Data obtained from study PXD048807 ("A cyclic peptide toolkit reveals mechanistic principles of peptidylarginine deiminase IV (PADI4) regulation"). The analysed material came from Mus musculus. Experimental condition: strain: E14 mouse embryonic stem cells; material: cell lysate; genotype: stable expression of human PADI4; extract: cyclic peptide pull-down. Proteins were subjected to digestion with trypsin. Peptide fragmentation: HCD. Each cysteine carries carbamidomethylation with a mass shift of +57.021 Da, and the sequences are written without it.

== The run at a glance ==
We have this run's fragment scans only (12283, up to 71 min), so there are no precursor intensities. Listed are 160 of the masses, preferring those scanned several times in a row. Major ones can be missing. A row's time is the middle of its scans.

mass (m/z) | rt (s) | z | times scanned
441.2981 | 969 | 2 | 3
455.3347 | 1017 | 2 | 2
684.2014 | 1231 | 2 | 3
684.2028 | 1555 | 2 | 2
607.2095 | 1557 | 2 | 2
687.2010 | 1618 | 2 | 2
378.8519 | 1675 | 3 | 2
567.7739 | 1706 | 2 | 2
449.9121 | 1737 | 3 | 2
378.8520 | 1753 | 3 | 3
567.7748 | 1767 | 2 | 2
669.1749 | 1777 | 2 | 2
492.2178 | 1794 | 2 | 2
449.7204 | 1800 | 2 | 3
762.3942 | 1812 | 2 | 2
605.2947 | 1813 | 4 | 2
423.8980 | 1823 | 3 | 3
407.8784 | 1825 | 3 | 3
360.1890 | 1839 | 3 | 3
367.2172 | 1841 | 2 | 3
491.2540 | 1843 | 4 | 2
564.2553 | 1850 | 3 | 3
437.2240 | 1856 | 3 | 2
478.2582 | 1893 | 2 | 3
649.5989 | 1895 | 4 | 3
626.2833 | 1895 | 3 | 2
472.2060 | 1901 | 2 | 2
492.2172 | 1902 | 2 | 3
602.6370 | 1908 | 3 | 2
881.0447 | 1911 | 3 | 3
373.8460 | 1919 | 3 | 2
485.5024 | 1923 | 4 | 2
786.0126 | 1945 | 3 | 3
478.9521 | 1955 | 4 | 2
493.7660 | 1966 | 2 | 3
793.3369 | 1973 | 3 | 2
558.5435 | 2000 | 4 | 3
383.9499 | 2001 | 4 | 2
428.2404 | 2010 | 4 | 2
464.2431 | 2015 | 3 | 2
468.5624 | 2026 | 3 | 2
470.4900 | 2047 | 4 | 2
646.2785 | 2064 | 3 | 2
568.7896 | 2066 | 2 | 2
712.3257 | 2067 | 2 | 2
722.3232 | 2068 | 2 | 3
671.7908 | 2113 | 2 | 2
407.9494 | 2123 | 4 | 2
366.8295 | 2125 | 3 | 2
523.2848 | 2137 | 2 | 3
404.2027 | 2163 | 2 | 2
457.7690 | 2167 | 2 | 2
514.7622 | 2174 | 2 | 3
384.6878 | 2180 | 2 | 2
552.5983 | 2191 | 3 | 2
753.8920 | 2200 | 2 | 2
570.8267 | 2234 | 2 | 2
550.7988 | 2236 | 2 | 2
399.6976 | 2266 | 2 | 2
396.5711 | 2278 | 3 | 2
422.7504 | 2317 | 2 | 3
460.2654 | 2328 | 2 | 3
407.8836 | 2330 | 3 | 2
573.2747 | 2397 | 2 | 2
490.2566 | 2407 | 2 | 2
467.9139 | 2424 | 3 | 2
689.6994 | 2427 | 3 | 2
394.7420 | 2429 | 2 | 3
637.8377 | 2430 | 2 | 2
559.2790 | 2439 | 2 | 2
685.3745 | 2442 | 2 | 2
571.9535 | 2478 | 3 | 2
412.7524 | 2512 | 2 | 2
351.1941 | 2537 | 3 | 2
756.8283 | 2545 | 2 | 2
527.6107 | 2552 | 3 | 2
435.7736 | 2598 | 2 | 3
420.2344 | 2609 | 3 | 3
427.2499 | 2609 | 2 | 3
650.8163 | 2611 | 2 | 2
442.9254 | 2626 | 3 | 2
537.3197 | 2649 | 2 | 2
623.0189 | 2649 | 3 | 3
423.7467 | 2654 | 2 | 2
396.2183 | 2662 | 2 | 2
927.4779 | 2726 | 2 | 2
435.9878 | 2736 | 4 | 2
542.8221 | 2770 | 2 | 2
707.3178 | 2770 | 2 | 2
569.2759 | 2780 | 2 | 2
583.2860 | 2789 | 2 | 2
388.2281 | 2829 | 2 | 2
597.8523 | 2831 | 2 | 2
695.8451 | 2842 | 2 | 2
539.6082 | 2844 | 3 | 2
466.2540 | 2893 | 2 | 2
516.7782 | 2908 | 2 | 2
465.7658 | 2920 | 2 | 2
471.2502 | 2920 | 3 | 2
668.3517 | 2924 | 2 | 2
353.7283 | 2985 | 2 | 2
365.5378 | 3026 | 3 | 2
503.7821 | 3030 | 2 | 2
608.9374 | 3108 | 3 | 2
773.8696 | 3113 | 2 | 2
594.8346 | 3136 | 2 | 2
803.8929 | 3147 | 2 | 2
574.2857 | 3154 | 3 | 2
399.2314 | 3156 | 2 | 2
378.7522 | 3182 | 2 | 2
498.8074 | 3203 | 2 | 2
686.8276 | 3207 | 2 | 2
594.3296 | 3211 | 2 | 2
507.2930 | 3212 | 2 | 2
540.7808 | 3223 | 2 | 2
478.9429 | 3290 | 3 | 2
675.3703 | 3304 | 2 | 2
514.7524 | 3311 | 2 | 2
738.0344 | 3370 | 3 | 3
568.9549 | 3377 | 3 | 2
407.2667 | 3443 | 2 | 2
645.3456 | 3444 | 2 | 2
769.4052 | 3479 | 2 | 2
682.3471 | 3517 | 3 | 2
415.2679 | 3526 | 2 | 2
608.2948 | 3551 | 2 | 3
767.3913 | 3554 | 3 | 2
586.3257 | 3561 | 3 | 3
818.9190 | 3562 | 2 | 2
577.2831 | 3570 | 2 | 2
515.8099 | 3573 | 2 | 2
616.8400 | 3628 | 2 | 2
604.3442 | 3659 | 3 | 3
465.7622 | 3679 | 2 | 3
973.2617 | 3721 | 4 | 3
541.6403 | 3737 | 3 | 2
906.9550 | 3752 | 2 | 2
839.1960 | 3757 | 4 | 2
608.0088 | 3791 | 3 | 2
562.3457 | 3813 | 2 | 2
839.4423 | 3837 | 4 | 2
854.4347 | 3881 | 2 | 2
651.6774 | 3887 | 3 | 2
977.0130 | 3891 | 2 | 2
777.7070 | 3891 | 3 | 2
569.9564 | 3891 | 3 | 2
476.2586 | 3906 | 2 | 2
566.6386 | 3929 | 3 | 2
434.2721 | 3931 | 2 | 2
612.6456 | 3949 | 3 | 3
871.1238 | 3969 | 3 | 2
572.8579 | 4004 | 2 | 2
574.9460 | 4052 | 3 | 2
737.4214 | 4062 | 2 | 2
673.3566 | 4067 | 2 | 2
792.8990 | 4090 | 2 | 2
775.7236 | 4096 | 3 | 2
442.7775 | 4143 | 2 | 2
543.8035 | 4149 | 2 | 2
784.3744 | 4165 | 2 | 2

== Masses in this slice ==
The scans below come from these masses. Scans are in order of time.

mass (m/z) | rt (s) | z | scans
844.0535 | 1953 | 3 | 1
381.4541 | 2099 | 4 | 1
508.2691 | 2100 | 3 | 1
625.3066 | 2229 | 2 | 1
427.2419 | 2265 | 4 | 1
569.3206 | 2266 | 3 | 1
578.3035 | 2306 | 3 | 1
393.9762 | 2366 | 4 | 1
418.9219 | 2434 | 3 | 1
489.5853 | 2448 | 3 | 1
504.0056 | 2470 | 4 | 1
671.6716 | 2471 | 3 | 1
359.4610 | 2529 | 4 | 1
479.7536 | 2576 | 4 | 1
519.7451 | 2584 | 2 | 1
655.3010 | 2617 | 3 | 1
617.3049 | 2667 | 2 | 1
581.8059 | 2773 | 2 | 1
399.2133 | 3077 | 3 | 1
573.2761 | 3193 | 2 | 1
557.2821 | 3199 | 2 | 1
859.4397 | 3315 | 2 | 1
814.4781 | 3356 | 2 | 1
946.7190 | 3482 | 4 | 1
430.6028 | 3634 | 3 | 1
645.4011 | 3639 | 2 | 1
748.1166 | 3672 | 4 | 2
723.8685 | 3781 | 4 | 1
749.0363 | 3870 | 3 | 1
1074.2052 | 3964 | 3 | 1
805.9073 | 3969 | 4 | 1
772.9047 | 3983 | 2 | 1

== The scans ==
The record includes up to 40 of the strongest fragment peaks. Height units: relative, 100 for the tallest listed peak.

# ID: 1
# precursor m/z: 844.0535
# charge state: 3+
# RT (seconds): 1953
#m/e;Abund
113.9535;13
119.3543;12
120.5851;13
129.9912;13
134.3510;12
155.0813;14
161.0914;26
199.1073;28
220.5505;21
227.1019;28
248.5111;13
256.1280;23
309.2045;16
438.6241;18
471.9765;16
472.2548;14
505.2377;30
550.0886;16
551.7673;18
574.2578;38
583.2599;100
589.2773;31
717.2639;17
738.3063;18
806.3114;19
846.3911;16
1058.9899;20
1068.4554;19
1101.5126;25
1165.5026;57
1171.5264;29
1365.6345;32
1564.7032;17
Candidates:
1. TSPEPQRENASPAPGTTAEEAM(+15.99)SR: tentative, 60%
Ions assigned:
  738.3063 y6+
  1068.4554 y10+
  1165.5026 y11+
  583.2599 y11++
  1171.5264 y22++
  1365.6345 b13+
  846.3911 y8-CH4SO+
  1101.5126 y11-CH4SO+
  574.2578 y11-H2O++
  161.0914 a2+
  155.0813 internal PG
  199.1073 internal PE-CO
  227.1019 internal PE
  256.1280 internal ASP

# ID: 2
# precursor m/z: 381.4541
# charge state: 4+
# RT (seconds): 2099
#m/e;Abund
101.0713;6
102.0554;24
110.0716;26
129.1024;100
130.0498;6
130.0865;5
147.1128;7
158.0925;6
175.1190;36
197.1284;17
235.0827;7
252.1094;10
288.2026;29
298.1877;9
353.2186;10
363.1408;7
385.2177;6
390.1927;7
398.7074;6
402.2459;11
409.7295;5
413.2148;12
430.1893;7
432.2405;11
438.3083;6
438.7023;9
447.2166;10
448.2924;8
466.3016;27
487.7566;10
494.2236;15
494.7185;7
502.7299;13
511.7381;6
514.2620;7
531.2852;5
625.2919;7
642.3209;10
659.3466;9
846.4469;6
Candidates:
1. ELKLENHQENLR: firm, 99%
Ions assigned:
  175.1190 y1+
  288.2026 y2+
  402.2459 y3+
  531.2852 y4+
  659.3466 y5+
  398.7074 y6++
  158.0925 y1-NH3+
  385.2177 y3-NH3+
  514.2620 y4-NH3+
  642.3209 y5-NH3+
  390.1927 y6-NH3++
  447.2166 y7-NH3++
  511.7381 y8-NH3++
  353.2186 b3-H2O+
  466.3016 b4-H2O+
  846.4469 b7-H2O+
  487.7566 b8-H2O++
  102.0554 a1+
  252.1094 internal NH
  101.0713 Imm-Q
  110.0716 Imm-H

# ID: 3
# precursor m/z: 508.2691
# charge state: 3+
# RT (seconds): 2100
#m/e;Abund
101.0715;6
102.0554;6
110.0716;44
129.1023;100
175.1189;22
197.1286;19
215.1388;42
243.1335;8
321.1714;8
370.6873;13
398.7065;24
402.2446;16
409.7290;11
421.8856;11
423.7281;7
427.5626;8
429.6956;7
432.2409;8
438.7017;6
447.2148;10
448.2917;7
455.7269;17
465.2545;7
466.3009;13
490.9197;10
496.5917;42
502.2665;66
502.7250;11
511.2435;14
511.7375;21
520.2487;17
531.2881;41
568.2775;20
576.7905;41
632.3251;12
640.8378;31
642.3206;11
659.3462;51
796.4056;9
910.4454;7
Same neutral mass as scan 2, at another charge and at about the same time. Recurring here: that scan's y1+, y3+, y4+, y5+ and y6++.
Candidates:
1. ELKLENHQENLR: firm, 99%
Ions assigned:
  175.1189 y1+
  402.2446 y3+
  531.2881 y4+
  659.3462 y5+
  796.4056 y6+
  398.7065 y6++
  910.4454 y7+
  455.7269 y7++
  520.2487 y8++
  576.7905 y9++
  640.8378 y10++
  427.5626 y10+++
  465.2545 y11+++
  243.1335 b2+
  642.3206 y5-NH3+
  321.1714 y5-H2O++
  447.2148 y7-NH3++
  511.2435 y8-H2O++
  511.7375 y8-NH3++
  568.2775 y9-NH3++
  632.3251 y10-NH3++
  466.3009 b4-H2O+
  423.7281 b7-H2O++
  102.0554 a1+
  215.1388 a2+
  502.2665 p-H2O+++
  101.0715 Imm-Q
  110.0716 Imm-H

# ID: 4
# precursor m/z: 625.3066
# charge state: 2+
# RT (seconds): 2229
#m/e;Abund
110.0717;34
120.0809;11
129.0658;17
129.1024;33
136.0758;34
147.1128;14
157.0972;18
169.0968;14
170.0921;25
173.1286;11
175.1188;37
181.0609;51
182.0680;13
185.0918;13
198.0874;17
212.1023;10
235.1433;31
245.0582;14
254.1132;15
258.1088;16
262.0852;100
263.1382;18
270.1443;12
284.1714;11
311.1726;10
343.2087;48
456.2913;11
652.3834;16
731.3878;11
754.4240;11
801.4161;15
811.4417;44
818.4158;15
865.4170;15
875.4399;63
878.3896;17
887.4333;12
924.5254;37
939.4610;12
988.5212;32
Candidates:
1. NM(+15.99)LGSQM(+15.99)LPAR: firm, 99%
Ions assigned:
  175.1188 y1+
  343.2087 y3+
  456.2913 y4+
  731.3878 y6+
  818.4158 y7+
  875.4399 y8+
  988.5212 y9+
  262.0852 b2+
  754.4240 y7-CH4SO+
  811.4417 y8-CH4SO+
  924.5254 y9-CH4SO+
  198.0874 b2-CH4SO+
  245.0582 b2-NH3+
  311.1726 b3-CH4SO+

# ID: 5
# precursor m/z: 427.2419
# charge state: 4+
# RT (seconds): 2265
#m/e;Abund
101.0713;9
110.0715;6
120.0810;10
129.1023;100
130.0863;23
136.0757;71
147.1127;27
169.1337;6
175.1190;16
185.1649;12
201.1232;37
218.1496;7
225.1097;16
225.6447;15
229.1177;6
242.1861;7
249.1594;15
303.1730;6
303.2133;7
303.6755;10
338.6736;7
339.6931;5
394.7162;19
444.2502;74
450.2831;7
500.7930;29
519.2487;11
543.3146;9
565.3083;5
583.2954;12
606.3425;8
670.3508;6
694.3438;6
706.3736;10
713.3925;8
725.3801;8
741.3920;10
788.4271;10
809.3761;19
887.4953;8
Candidates:
1. LKETAYIVERPSTAK: firm, 99%
Ions assigned:
  147.1127 y1+
  218.1496 y2+
  788.4271 y7+
  394.7162 y7++
  887.4953 y8+
  444.2502 y8++
  500.7930 y9++
  242.1861 b2+
  543.3146 b5+
  706.3736 b6+
  129.1023 y1-H2O+
  130.0863 y1-NH3+
  201.1232 y2-NH3+
  229.1177 internal VE
  136.0757 Imm-Y

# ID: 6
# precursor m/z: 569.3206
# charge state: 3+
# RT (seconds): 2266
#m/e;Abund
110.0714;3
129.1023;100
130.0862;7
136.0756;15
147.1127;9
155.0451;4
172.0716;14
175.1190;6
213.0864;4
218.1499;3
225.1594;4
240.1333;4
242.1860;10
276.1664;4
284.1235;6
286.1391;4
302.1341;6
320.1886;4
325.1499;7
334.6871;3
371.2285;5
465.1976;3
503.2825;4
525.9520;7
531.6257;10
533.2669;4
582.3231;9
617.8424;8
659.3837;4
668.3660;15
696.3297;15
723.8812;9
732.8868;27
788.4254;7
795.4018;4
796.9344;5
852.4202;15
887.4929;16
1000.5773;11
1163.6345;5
The same neutral mass as scan 5, at another charge and at about the same time. Shared peaks include that scan's b2+, y1+, y2+, y7+ and y8+.
Candidates:
1. LKETAYIVERPSTAK: firm, 99%
Ions assigned:
  147.1127 y1+
  218.1499 y2+
  503.2825 y5+
  659.3837 y6+
  788.4254 y7+
  887.4929 y8+
  1000.5773 y9+
  1163.6345 y10+
  582.3231 y10++
  617.8424 y11++
  668.3660 y12++
  732.8868 y13++
  796.9344 y14++
  531.6257 y14+++
  242.1860 b2+
  371.2285 b3+
  129.1023 y1-H2O+
  130.0862 y1-NH3+
  723.8812 y13-H2O++
  225.1594 b2-NH3+
  284.1235 internal ETA-H2O
  286.1391 internal PST
  302.1341 internal ETA
  465.1976 internal ETAY
  136.0756 Imm-Y

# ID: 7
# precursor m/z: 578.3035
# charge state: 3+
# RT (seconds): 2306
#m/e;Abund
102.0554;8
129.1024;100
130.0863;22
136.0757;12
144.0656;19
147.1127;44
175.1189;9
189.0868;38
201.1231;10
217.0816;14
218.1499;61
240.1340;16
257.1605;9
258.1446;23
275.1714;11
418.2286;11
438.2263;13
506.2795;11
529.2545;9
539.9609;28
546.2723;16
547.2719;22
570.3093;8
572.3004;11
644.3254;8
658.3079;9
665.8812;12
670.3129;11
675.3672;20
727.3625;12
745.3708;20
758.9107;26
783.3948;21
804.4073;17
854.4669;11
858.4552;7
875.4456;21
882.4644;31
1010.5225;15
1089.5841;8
Candidates:
1. DTGEKLTIAEKEAEAK: firm, 99%
Ions assigned:
  147.1127 y1+
  218.1499 y2+
  418.2286 y4+
  547.2719 y5+
  675.3672 y6+
  804.4073 y7+
  875.4456 y8+
  438.2263 y8++
  1089.5841 y10+
  665.8812 y12++
  758.9107 y14++
  506.2795 y14+++
  539.9609 y15+++
  217.0816 b2+
  644.3254 b6+
  745.3708 b7+
  858.4552 b8+
  129.1024 y1-H2O+
  130.0863 y1-NH3+
  201.1231 y2-NH3+
  727.3625 b7-H2O+
  189.0868 a2+
  572.3004 p-H2O+++
  240.1340 internal EK-H2O
  258.1446 internal EK
  102.0554 Imm-E

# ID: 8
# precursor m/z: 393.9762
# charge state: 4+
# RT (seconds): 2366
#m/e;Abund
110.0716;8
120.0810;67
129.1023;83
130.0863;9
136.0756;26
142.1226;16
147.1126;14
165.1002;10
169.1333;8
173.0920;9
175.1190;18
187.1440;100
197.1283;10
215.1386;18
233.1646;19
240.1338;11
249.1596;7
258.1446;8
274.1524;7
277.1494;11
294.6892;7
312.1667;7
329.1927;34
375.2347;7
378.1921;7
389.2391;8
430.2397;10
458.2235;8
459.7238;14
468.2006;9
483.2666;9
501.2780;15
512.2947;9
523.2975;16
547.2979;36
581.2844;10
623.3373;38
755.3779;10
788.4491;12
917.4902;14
Candidates:
1. LTIAEKEAEAKLEK: firm, 99%
Ions assigned:
  147.1126 y1+
  389.2391 y3+
  294.6892 y5++
  788.4491 y7+
  917.4902 y8+
  523.2975 y9++
  623.3373 y11++
  215.1386 b2+
  129.1023 y1-H2O+
  130.0863 y1-NH3+
  258.1446 y2-H2O+
  197.1283 b2-H2O+
  187.1440 a2+
  458.2235 internal AEKE
Probable co-eluting peptide: GCHLLVATPGR, 3+, precursor 394.21. Ions: y1+ 175.1190, y3+ 329.1927, y4+ 430.2397, b4+ 468.2006, y5+ 501.2780, b5+ 581.2844

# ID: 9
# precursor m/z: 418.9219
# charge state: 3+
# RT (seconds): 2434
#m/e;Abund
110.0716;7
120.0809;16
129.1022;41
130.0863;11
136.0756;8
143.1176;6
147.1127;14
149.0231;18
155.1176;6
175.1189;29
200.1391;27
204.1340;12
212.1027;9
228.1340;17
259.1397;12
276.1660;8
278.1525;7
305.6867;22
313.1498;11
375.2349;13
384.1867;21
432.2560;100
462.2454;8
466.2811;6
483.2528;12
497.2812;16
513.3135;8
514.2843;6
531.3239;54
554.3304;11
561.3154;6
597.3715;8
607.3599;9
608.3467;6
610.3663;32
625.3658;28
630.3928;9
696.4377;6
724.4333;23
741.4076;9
Candidates:
1. KLPGSAAVVGVTR: firm, 99%
Ions assigned:
  175.1189 y1+
  276.1660 y2+
  375.2349 y3+
  432.2560 y4+
  531.3239 y5+
  630.3928 y6+
  554.3304 b6+
  625.3658 b7+
  724.4333 b8+
  259.1397 y2-NH3+
  513.3135 y5-H2O+
  607.3599 b7-H2O+
  597.3715 a7+
  696.4377 a8+
  313.1498 internal PGSA
  384.1867 internal PGSAA
  483.2528 internal PGSAAV

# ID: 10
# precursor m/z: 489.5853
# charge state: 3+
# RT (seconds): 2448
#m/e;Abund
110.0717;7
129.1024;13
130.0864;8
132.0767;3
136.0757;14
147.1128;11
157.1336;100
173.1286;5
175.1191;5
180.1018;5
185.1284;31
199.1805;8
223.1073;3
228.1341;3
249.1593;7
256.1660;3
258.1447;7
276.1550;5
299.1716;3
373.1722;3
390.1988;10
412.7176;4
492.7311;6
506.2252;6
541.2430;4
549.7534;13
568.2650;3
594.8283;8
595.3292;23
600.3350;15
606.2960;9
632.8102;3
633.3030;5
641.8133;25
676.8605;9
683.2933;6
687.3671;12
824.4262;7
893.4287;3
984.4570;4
Candidates:
1. ALALNCHSPINEK: firm, 99%
Ions assigned:
  147.1128 y1+
  276.1550 y2+
  390.1988 y3+
  600.3350 y5+
  687.3671 y6+
  824.4262 y7+
  412.7176 y7++
  984.4570 y8+
  492.7311 y8++
  549.7534 y9++
  606.2960 y10++
  641.8133 y11++
  185.1284 b2+
  256.1660 b3+
  129.1024 y1-H2O+
  130.0864 y1-NH3+
  258.1447 y2-H2O+
  373.1722 y3-NH3+
  541.2430 y9-NH3++
  632.8102 y11-H2O++
  633.3030 y11-NH3++
  157.1336 a2+
  228.1341 internal LN
  299.1716 internal ALN
  110.0717 Imm-H

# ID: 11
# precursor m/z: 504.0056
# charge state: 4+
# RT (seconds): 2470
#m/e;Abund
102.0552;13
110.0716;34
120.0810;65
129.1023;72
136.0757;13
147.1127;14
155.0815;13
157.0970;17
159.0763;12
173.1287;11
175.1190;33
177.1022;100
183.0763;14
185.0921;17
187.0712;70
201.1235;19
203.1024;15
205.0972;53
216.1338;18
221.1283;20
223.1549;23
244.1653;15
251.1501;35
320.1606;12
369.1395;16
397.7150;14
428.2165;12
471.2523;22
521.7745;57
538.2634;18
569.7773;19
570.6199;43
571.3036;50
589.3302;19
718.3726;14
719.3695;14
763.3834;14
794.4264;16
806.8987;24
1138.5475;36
Candidates:
1. GFVPSATSKPEGHESLVDR: firm, 99%
Ions assigned:
  175.1190 y1+
  589.3302 y5+
  718.3726 y6+
  428.2165 y7++
  1138.5475 y10+
  569.7773 y10++
  763.3834 y14++
  806.8987 y15++
  538.2634 y15+++
  570.6199 y16+++
  205.0972 b2+
  177.1022 a2+
  157.0970 internal PS-CO
  159.0763 internal SA
  173.1287 internal SL-CO
  185.0921 internal PS
  187.0712 internal EG
  201.1235 internal SL
  216.1338 internal SK
  102.0552 Imm-E
  110.0716 Imm-H
  120.0810 Imm-F

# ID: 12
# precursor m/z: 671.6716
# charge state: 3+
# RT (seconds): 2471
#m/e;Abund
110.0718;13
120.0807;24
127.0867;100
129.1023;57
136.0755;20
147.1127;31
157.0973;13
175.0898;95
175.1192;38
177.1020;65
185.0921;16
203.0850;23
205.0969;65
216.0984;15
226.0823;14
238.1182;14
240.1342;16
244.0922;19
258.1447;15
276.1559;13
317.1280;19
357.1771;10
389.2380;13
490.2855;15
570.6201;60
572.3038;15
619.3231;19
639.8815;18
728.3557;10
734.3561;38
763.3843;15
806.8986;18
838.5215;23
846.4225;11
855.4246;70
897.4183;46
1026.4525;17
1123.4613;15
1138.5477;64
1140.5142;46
Same neutral mass as scan 11, at another charge and at about the same time. Recurring here: scan 11's b2+, y1+, y10+, y14++, y15++ and y16+++.
Candidates:
1. GFVPSATSKPEGHESLVDR: good, 90%
Ions assigned:
  175.1192 y1+
  855.4246 y7+
  1138.5477 y10+
  763.3843 y14++
  806.8986 y15++
  570.6201 y16+++
  205.0969 b2+
  572.3038 y5-NH3+
  846.4225 y16-H2O++
  177.1020 a2+
  357.1771 internal PSAT
  110.0718 Imm-H
  120.0807 Imm-F

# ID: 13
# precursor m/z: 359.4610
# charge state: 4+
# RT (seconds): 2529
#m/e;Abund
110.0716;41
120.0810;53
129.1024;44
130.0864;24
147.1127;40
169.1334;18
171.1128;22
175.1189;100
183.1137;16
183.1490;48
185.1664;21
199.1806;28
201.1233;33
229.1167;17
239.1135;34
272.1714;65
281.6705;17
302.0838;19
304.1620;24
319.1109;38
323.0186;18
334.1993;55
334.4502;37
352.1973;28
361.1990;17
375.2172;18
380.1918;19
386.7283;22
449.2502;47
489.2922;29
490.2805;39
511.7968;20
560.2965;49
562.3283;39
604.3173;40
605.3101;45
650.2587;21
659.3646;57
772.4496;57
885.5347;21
Candidates:
1. TPITHILVCRPK: firm, 99%
Ions assigned:
  147.1127 y1+
  560.2965 y4+
  659.3646 y5+
  772.4496 y6+
  386.7283 y6++
  885.5347 y7+
  511.7968 y8++
  562.3283 y9++
  375.2172 y9+++
  334.1993 y11++++
  129.1024 y1-H2O+
  130.0864 y1-NH3+
  171.1128 a2+
  352.1973 internal ITH
  449.2502 internal PITH
  110.0716 Imm-H
  334.4502 y11++++ 13C

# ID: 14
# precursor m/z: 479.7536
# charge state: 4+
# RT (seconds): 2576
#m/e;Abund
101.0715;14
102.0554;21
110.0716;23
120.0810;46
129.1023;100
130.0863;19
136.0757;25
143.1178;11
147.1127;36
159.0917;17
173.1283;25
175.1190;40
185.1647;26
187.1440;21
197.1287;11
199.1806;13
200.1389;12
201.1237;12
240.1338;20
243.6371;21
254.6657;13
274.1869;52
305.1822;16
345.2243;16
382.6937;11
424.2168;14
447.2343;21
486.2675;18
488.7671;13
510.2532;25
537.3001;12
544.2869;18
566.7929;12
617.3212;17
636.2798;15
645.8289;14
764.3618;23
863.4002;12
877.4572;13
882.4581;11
Candidates:
1. QKPSLEEQVIKESDASK: good, 90%
Ions assigned:
  147.1127 y1+
  305.1822 y3+
  636.2798 y6+
  382.6937 y7++
  877.4572 y8+
  488.7671 y9++
  617.3212 y11++
  129.1023 y1-H2O+
  130.0863 y1-NH3+
  544.2869 y10-NH3++
  240.1338 b2-NH3+
  120.0810 b2-H2O++
  424.2168 b4-NH3+
  537.3001 b5-NH3+
  101.0715 a1+
  102.0554 Imm-E

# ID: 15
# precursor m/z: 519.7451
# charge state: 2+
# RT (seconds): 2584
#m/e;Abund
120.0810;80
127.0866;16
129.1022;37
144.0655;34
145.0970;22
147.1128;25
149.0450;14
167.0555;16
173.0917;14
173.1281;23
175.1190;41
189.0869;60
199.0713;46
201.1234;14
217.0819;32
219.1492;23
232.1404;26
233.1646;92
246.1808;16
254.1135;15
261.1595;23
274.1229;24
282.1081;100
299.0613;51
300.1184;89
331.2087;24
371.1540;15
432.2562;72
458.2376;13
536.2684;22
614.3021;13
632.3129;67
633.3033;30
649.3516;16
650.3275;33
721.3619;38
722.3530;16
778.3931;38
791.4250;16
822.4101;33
Candidates:
1. DTTAW(+31.99)TVGR: good, 90%
Ions assigned:
  175.1190 y1+
  232.1404 y2+
  331.2087 y3+
  432.2562 y4+
  650.3275 y5+
  721.3619 y6+
  822.4101 y7+
  217.0819 b2+
  632.3129 y5-H2O+
  633.3033 y5-NH3+
  199.0713 b2-H2O+
  300.1184 b3-H2O+
  371.1540 b4-H2O+
  189.0869 a2+
  145.0970 internal TA-CO
  173.0917 internal TA
  173.1281 internal TV-CO
  201.1234 internal TV

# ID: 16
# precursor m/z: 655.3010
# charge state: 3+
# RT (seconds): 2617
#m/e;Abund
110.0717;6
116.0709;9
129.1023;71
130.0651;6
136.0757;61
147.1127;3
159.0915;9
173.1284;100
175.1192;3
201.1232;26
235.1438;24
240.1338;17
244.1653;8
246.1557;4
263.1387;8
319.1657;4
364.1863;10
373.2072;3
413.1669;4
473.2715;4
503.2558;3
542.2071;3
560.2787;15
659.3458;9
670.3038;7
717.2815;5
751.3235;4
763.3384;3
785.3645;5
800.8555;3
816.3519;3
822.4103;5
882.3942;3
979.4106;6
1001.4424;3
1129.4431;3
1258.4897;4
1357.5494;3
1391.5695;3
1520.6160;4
Candidates:
1. SLYVAEYHSEPAEDEKP: firm, 99%
Ions assigned:
  116.0709 y1+
  244.1653 y2+
  373.2072 y3+
  785.3645 y7+
  1001.4424 y9+
  751.3235 y13++
  800.8555 y14++
  882.3942 y15++
  201.1232 b2+
  364.1863 b3+
  670.3038 y6-H2O+
  173.1284 a2+
  235.1438 internal YV-CO
  263.1387 internal YV
  413.1669 internal PAED
  542.2071 internal PAEDE
  110.0717 Imm-H
  136.0757 Imm-Y

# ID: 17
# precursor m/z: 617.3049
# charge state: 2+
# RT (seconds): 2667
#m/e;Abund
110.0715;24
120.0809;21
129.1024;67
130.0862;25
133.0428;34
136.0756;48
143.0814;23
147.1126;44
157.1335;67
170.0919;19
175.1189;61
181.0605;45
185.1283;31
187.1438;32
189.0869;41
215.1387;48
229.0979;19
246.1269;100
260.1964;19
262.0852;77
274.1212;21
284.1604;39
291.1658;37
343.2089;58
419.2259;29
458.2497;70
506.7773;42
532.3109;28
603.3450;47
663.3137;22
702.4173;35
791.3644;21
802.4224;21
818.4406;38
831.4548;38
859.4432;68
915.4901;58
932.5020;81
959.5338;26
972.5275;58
Against scan 4, the neutral mass is about 16.00 Da lighter. Recurring here: scan 4's b2+, y1+ and y3+. Moved by the same mass: scan 4's y7+ to 802.4224, y8+ to 859.4432, y9+ to 972.5275.
Candidates:
1. NM(+15.99)LGSQMLPAR: firm, 99%
Ions assigned:
  175.1189 y1+
  343.2089 y3+
  802.4224 y7+
  859.4432 y8+
  972.5275 y9+
  262.0852 b2+

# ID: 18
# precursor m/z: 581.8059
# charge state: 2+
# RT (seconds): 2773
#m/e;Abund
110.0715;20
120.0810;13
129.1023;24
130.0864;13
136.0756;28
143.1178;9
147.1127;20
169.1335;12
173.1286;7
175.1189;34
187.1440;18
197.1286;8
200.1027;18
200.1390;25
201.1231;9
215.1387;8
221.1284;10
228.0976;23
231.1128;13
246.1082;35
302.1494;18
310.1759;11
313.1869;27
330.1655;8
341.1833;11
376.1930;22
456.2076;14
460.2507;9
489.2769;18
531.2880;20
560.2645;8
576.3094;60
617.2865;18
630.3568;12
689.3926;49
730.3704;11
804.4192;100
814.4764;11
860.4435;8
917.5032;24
Candidates:
1. SGTIDLSISNR: firm, 99%
Ions assigned:
  175.1189 y1+
  376.1930 y3+
  489.2769 y4+
  576.3094 y5+
  689.3926 y6+
  804.4192 y7+
  917.5032 y8+
  246.1082 b3+
  228.0976 b3-H2O+
  341.1833 b4-H2O+
  456.2076 b5-H2O+
  173.1286 internal LS-CO
  187.1440 internal TI-CO
  197.1286 internal TI-H2O
  201.1231 internal LS
  215.1387 internal TI
  330.1655 internal TID

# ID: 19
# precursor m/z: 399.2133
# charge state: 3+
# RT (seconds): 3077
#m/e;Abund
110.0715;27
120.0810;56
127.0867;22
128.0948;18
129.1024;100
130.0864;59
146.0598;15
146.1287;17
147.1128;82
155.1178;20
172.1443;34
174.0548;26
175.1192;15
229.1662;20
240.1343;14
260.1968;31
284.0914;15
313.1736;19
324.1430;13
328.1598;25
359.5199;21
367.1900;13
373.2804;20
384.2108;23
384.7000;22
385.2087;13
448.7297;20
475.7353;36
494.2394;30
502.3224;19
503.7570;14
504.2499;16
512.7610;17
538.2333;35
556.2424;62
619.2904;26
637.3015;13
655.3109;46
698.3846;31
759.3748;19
Candidates: unassigned

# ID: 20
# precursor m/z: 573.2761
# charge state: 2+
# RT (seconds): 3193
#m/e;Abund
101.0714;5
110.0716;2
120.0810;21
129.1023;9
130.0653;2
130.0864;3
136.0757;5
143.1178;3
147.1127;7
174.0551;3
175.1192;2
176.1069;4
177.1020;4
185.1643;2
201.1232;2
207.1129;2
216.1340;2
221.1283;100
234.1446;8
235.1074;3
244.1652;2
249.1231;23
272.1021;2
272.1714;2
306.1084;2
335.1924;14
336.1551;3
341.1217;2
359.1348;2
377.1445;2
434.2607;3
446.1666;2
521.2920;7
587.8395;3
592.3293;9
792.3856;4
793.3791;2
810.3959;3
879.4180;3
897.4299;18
Candidates:
1. TFSW(+31.99)ASVTSK: good, 90%
Ions assigned:
  147.1127 y1+
  234.1446 y2+
  335.1924 y3+
  434.2607 y4+
  521.2920 y5+
  592.3293 y6+
  810.3959 y7+
  897.4299 y8+
  249.1231 b2+
  336.1551 b3+
  129.1023 y1-H2O+
  130.0864 y1-NH3+
  216.1340 y2-H2O+
  792.3856 y7-H2O+
  793.3791 y7-NH3+
  879.4180 y8-H2O+
  221.1283 a2+
  201.1232 internal VT
  207.1129 internal FS-CO
  235.1074 internal FS
  306.1084 internal SW(+31.99)
  359.1348 internal SW(+31.99)A-H2O
  377.1445 internal SW(+31.99)A
  120.0810 Imm-F

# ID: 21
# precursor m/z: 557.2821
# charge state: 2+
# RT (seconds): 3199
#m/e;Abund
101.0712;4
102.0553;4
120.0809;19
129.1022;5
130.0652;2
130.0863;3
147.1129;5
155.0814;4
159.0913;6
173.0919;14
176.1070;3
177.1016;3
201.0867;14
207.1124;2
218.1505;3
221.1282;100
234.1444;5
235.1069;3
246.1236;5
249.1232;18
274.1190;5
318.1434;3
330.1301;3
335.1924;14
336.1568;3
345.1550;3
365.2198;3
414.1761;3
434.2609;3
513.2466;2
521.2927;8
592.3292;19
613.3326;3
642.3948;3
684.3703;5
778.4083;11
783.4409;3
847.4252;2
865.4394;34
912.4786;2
Against scan 20, the neutral mass is about 31.99 Da lighter. Shared peaks include that scan's b2+, b3+, y1+, y2+, y3+, y4+, y5+ and y6+. Moved by the same mass: that scan's y7+ to 778.4083, y8+ to 865.4394.
Candidates:
1. TFSWASVTSK: firm, 99%
Ions assigned:
  147.1129 y1+
  234.1444 y2+
  335.1924 y3+
  434.2609 y4+
  521.2927 y5+
  592.3292 y6+
  778.4083 y7+
  865.4394 y8+
  249.1232 b2+
  336.1568 b3+
  129.1022 y1-H2O+
  130.0863 y1-NH3+
  847.4252 y8-H2O+
  318.1434 b3-H2O+
  221.1282 a2+
  207.1124 internal FS-CO
  235.1069 internal FS
  246.1236 internal SW-CO
  274.1190 internal SW
  345.1550 internal SWA
  120.0809 Imm-F
  159.0913 Imm-W

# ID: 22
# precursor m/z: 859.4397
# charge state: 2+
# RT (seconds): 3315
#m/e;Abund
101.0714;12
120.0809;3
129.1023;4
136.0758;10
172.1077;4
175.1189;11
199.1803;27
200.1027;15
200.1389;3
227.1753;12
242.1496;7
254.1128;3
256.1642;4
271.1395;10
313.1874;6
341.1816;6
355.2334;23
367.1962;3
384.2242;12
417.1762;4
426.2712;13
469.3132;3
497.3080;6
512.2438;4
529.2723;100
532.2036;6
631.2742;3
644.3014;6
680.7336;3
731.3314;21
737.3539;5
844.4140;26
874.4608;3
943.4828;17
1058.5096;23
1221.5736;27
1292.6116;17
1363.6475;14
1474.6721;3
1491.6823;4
Candidates:
1. LIQAAYDVLSDPQER: firm, 99%
Ions assigned:
  175.1189 y1+
  529.2723 y4+
  644.3014 y5+
  731.3314 y6+
  844.4140 y7+
  943.4828 y8+
  1058.5096 y9+
  1221.5736 y10+
  1292.6116 y11+
  1363.6475 y12+
  227.1753 b2+
  355.2334 b3+
  426.2712 b4+
  497.3080 b5+
  874.4608 b8+
  512.2438 y4-NH3+
  1474.6721 y13-NH3+
  737.3539 y13-H2O++
  199.1803 a2+
  469.3132 a5+
  172.1077 internal QA-CO
  200.1027 internal QA
  242.1496 internal IQ
  271.1395 internal QAA
  313.1874 internal IQA
  384.2242 internal IQAA
  101.0714 Imm-Q
  136.0758 Imm-Y

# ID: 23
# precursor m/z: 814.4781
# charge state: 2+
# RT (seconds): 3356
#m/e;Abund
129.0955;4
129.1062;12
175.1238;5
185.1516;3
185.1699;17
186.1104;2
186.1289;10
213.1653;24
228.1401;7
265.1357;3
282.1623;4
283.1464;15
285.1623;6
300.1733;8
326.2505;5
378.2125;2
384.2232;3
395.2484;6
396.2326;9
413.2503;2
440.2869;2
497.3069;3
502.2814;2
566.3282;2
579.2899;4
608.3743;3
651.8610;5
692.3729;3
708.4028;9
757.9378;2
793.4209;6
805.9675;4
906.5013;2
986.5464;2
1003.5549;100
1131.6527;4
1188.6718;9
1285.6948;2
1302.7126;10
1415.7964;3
Candidates:
1. LVINGKPITIFQER: firm, 99%
Ions assigned:
  579.2899 y4+
  692.3729 y5+
  793.4209 y6+
  906.5013 y7+
  1003.5549 y8+
  502.2814 y8++
  1131.6527 y9+
  566.3282 y9++
  1188.6718 y10+
  1302.7126 y11+
  651.8610 y11++
  1415.7964 y12+
  708.4028 y12++
  757.9378 y13++
  440.2869 b4+
  497.3069 b5+
  1285.6948 y11-NH3+
  608.3743 b6-NH3+
  805.9675 p-NH3++
  384.2232 internal VING
  413.2503 internal INGK

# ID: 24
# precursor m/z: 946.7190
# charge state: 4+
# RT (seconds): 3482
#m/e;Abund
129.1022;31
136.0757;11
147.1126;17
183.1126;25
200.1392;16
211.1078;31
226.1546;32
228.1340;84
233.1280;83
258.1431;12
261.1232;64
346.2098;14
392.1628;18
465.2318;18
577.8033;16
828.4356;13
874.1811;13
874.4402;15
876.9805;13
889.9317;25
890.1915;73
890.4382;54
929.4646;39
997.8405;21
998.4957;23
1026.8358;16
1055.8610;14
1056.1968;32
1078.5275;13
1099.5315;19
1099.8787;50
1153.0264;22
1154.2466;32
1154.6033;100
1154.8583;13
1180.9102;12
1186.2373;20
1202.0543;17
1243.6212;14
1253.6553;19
Candidates:
1. INPYMSSPCHIEM(+15.99)ILTEKEQIVPKPEEEVAQK: tentative, 50%
2. INPYM(+15.99)SSPCHIEMILTEKEQIVPKPEEEVAQK: tentative, 40%
Ions assigned (best match):
  147.1126 y1+
  346.2098 y3+
  929.4646 y8+
  465.2318 y8++
  1154.6033 y10+
  577.8033 y10++
  1253.6553 y11+
  997.8405 y25+++
  1055.8610 y27+++
  1099.5315 y28+++
  1186.2373 y30+++
  889.9317 y30++++
  228.1340 b2+
  129.1022 y1-H2O+
  258.1431 y2-NH3+
  211.1078 b2-NH3+
  200.1392 a2+
  226.1546 internal PK
  233.1280 internal PY-CO
  261.1232 internal PY
  392.1628 internal PYM
  136.0757 Imm-Y
  1056.1968 y27+++ 13C

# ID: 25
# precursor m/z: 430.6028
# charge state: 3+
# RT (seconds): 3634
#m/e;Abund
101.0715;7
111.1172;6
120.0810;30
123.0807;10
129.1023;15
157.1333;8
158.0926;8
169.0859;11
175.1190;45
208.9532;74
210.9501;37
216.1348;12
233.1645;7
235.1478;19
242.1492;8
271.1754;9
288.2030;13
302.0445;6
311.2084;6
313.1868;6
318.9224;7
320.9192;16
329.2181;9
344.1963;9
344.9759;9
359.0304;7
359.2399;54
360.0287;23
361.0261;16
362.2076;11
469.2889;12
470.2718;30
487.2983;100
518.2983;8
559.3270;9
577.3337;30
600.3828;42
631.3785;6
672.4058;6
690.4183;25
Candidates:
1. SKITFLLQAIR: firm, 99%
Ions assigned:
  175.1190 y1+
  288.2030 y2+
  359.2399 y3+
  487.2983 y4+
  600.3828 y5+
  216.1348 b2+
  329.2181 b3+
  577.3337 b5+
  690.4183 b6+
  158.0926 y1-NH3+
  271.1754 y2-NH3+
  469.2889 y4-H2O+
  470.2718 y4-NH3+
  311.2084 b3-H2O+
  559.3270 b5-H2O+
  672.4058 b6-H2O+
  242.1492 internal LQ
  313.1868 internal LQA
  344.1963 internal ITF-H2O
  362.2076 internal ITF
  101.0715 Imm-Q
  120.0810 Imm-F

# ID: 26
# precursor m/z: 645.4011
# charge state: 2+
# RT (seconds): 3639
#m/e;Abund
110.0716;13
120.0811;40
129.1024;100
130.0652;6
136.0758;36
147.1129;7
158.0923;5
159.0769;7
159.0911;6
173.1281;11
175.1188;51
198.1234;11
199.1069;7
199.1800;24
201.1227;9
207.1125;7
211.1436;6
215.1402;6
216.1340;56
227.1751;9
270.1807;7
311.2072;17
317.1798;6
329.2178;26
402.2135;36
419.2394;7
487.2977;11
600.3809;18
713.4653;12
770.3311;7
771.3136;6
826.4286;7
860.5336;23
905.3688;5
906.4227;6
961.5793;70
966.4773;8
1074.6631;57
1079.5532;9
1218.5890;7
The same neutral mass as scan 25, in a different charge state and at about the same time. The peaks in common include that scan's b2+, b3+, y1+, y4+ and y5+.
Candidates:
1. SKITFLLQAIR: firm, 99%
Ions assigned:
  175.1188 y1+
  487.2977 y4+
  600.3809 y5+
  713.4653 y6+
  860.5336 y7+
  961.5793 y8+
  1074.6631 y9+
  216.1340 b2+
  329.2178 b3+
  158.0923 y1-NH3+
  198.1234 b2-H2O+
  199.1069 b2-NH3+
  311.2072 b3-H2O+
  199.1800 internal LL-CO
  215.1402 internal IT
  227.1751 internal LL
  120.0811 Imm-F

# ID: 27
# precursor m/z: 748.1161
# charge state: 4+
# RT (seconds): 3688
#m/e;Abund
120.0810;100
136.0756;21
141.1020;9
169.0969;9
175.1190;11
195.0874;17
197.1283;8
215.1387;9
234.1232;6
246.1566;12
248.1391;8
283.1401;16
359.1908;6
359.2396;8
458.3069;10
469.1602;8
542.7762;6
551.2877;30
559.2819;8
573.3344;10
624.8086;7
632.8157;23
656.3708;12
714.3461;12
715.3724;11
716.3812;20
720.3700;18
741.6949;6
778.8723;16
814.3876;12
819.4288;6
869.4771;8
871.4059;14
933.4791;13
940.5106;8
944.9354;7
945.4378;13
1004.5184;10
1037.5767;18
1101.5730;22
Candidates:
1. GHNCPKPVLNFYEANFPANVM(+15.99)DVIAR: firm, 99%
Ions assigned:
  175.1190 y1+
  246.1566 y2+
  359.2396 y3+
  458.3069 y4+
  573.3344 y5+
  720.3700 y6+
  933.4791 y8+
  1004.5184 y9+
  1101.5730 y10+
  551.2877 y10++
  195.0874 b2+
  469.1602 b4+
  559.2819 b10++
  632.8157 b11++
  714.3461 b12++
  778.8723 b13++
  814.3876 b14++
  871.4059 b15++
  944.9354 b16++
  656.3708 y6-CH4SO+
  869.4771 y8-CH4SO+
  1037.5767 y10-CH4SO+
  542.7762 y10-NH3++
  141.1020 internal PA-CO
  169.0969 internal PA
  197.1283 internal PV
  283.1401 internal PAN
  120.0810 Imm-F
  136.0756 Imm-Y
  945.4378 b16++ 13C

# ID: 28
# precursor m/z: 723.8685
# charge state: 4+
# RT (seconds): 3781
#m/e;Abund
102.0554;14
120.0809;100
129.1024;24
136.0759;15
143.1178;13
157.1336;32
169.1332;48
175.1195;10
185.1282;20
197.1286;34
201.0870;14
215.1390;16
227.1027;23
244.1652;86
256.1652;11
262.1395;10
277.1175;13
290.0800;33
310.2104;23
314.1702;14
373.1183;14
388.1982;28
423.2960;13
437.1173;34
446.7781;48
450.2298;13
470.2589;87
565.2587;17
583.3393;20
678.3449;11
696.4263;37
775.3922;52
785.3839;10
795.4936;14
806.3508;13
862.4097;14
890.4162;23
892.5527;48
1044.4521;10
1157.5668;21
Candidates:
1. CEM(+15.99)PELVQHKLDDIFEPVLIPEPK: good, 90%
Ions assigned:
  244.1652 y2+
  470.2589 y4+
  583.3393 y5+
  696.4263 y6+
  795.4936 y7+
  892.5527 y8+
  446.7781 y8++
  290.0800 b2+
  437.1173 b3+
  806.3508 b13++
  129.1024 y1-H2O+
  373.1183 b3-CH4SO+
  169.1332 internal PV-CO
  197.1286 internal PV
  227.1027 internal PE
  277.1175 internal FE
  310.2104 internal PVL
  423.2960 internal PVLI
  102.0554 Imm-E
  120.0809 Imm-F

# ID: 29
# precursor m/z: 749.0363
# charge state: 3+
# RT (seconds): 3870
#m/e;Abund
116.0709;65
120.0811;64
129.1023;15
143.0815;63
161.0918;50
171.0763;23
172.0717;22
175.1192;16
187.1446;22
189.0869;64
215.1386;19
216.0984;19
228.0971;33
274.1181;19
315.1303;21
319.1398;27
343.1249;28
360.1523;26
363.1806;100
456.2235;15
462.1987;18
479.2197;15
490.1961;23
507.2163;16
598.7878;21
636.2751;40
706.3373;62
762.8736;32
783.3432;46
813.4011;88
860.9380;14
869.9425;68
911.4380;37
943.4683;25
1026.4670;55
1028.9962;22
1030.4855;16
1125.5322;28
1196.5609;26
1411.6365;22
Candidates:
1. STGNFLTLSQAVDKFSADGMR: firm, 99%
Ions assigned:
  175.1192 y1+
  363.1806 y3+
  636.2751 y6+
  783.3432 y7+
  911.4380 y8+
  456.2235 y8++
  1026.4670 y9+
  1125.5322 y10+
  1196.5609 y11+
  598.7878 y11++
  706.3373 y13++
  762.8736 y14++
  813.4011 y15++
  869.9425 y16++
  943.4683 y17++
  1028.9962 y19++
  189.0869 b2+
  360.1523 b4+
  507.2163 b5+
  860.9380 y16-H2O++
  171.0763 b2-H2O+
  228.0971 b3-H2O+
  343.1249 b4-NH3+
  490.1961 b5-NH3+
  161.0918 a2+
  479.2197 a5+
  172.0717 internal GN
  187.1446 internal LT-CO
  215.1386 internal LT
  216.0984 internal SQ
  319.1398 internal GNF
  120.0811 Imm-F

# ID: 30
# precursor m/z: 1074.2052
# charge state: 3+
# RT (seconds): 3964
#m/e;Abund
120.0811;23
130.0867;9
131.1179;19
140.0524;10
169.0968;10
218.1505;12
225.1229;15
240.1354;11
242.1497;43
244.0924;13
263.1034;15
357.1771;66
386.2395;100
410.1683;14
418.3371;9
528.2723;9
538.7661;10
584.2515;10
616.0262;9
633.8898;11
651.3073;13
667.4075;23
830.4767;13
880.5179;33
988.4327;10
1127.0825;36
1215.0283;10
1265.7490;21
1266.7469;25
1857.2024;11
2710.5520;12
Candidates:
1. LQDFFTTDPDLEEFQEPPKLYPAIPAAK: good, 90%
Ions assigned:
  218.1505 y2+
  386.2395 y4+
  667.4075 y7+
  830.4767 y8+
  1265.7490 y12+
  1127.0825 y20++
  242.1497 b2+
  357.1771 b3+
  651.3073 b5+
  130.0867 y1-NH3+
  225.1229 b2-NH3+
  169.0968 internal PA
  240.1354 internal PAA
  244.0924 internal QD
  263.1034 internal DF
  410.1683 internal DFF
  584.2515 internal PDLEE
  120.0811 Imm-F
  1266.7469 y12+ 13C

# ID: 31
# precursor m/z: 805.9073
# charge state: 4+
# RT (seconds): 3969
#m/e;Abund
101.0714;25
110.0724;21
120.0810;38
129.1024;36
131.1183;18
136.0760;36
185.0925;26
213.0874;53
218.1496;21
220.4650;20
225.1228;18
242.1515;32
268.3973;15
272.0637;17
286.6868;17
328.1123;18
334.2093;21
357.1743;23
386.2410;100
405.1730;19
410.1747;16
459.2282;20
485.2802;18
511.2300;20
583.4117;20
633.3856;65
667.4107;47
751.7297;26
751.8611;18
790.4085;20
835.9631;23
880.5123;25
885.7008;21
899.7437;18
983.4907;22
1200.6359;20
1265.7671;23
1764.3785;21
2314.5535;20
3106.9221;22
The same neutral mass as scan 30, in a different charge state and at about the same time. Shared peaks include scan 30's b2+, b3+, y2+, y4+, y7+ and y12+.
Candidates:
1. LQDFFTTDPDLEEFQEPPKLYPAIPAAK: good, 90%
Ions assigned:
  218.1496 y2+
  386.2410 y4+
  667.4107 y7+
  334.2093 y7++
  1265.7671 y12+
  633.3856 y12++
  751.7297 y20+++
  242.1515 b2+
  357.1743 b3+
  129.1024 y1-H2O+
  225.1228 b2-NH3+
  185.0925 internal DP-CO
  213.0874 internal DP
  328.1123 internal DPD
  405.1730 internal EFQ
  101.0714 Imm-Q
  120.0810 Imm-F
  136.0760 Imm-Y

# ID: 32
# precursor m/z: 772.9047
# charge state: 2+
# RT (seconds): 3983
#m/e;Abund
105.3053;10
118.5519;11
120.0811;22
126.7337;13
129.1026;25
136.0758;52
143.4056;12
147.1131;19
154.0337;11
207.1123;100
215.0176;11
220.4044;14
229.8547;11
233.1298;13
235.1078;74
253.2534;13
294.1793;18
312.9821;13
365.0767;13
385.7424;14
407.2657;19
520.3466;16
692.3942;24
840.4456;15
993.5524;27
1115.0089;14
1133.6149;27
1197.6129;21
Candidates:
1. AYLGM(+15.99)STLGDLIFK: firm, 99%
Ions assigned:
  147.1131 y1+
  294.1793 y2+
  407.2657 y3+
  520.3466 y4+
  692.3942 y6+
  993.5524 y9+
  1197.6129 y11+
  235.1078 b2+
  129.1026 y1-H2O+
  1133.6149 y11-CH4SO+
  207.1123 a2+
  120.0811 Imm-F
  136.0758 Imm-Y

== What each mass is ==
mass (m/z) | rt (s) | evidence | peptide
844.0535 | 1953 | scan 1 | TSPEPQRENASPAPGTTAEEAM(+15.99)SR (uncertain)
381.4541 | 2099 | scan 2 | ELKLENHQENLR
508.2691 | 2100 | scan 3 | ELKLENHQENLR
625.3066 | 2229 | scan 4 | NM(+15.99)LGSQM(+15.99)LPAR
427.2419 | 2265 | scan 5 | LKETAYIVERPSTAK
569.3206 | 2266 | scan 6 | LKETAYIVERPSTAK
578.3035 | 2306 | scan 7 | DTGEKLTIAEKEAEAK
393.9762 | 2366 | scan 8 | LTIAEKEAEAKLEK
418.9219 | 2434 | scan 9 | KLPGSAAVVGVTR
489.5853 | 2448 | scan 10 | ALALNCHSPINEK
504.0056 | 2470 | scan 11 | GFVPSATSKPEGHESLVDR
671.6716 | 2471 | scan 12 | GFVPSATSKPEGHESLVDR
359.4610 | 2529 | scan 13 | TPITHILVCRPK
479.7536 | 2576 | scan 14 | QKPSLEEQVIKESDASK
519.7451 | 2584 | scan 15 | DTTAW(+31.99)TVGR
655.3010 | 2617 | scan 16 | SLYVAEYHSEPAEDEKP
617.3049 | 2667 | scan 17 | NM(+15.99)LGSQMLPAR
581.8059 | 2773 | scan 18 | SGTIDLSISNR
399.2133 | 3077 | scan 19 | no label
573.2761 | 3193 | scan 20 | TFSW(+31.99)ASVTSK
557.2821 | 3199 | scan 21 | TFSWASVTSK
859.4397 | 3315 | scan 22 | LIQAAYDVLSDPQER
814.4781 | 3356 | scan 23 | LVINGKPITIFQER
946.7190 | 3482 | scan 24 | INPYMSSPCHIEM(+15.99)ILTEKEQIVPKPEEEVAQK (site uncertain)
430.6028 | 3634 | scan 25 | SKITFLLQAIR
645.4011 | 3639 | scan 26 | SKITFLLQAIR
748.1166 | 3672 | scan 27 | GHNCPKPVLNFYEANFPANVM(+15.99)DVIAR
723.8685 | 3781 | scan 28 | CEM(+15.99)PELVQHKLDDIFEPVLIPEPK
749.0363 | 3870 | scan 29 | STGNFLTLSQAVDKFSADGMR
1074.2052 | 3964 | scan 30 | LQDFFTTDPDLEEFQEPPKLYPAIPAAK
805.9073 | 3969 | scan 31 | LQDFFTTDPDLEEFQEPPKLYPAIPAAK
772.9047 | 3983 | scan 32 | AYLGM(+15.99)STLGDLIFK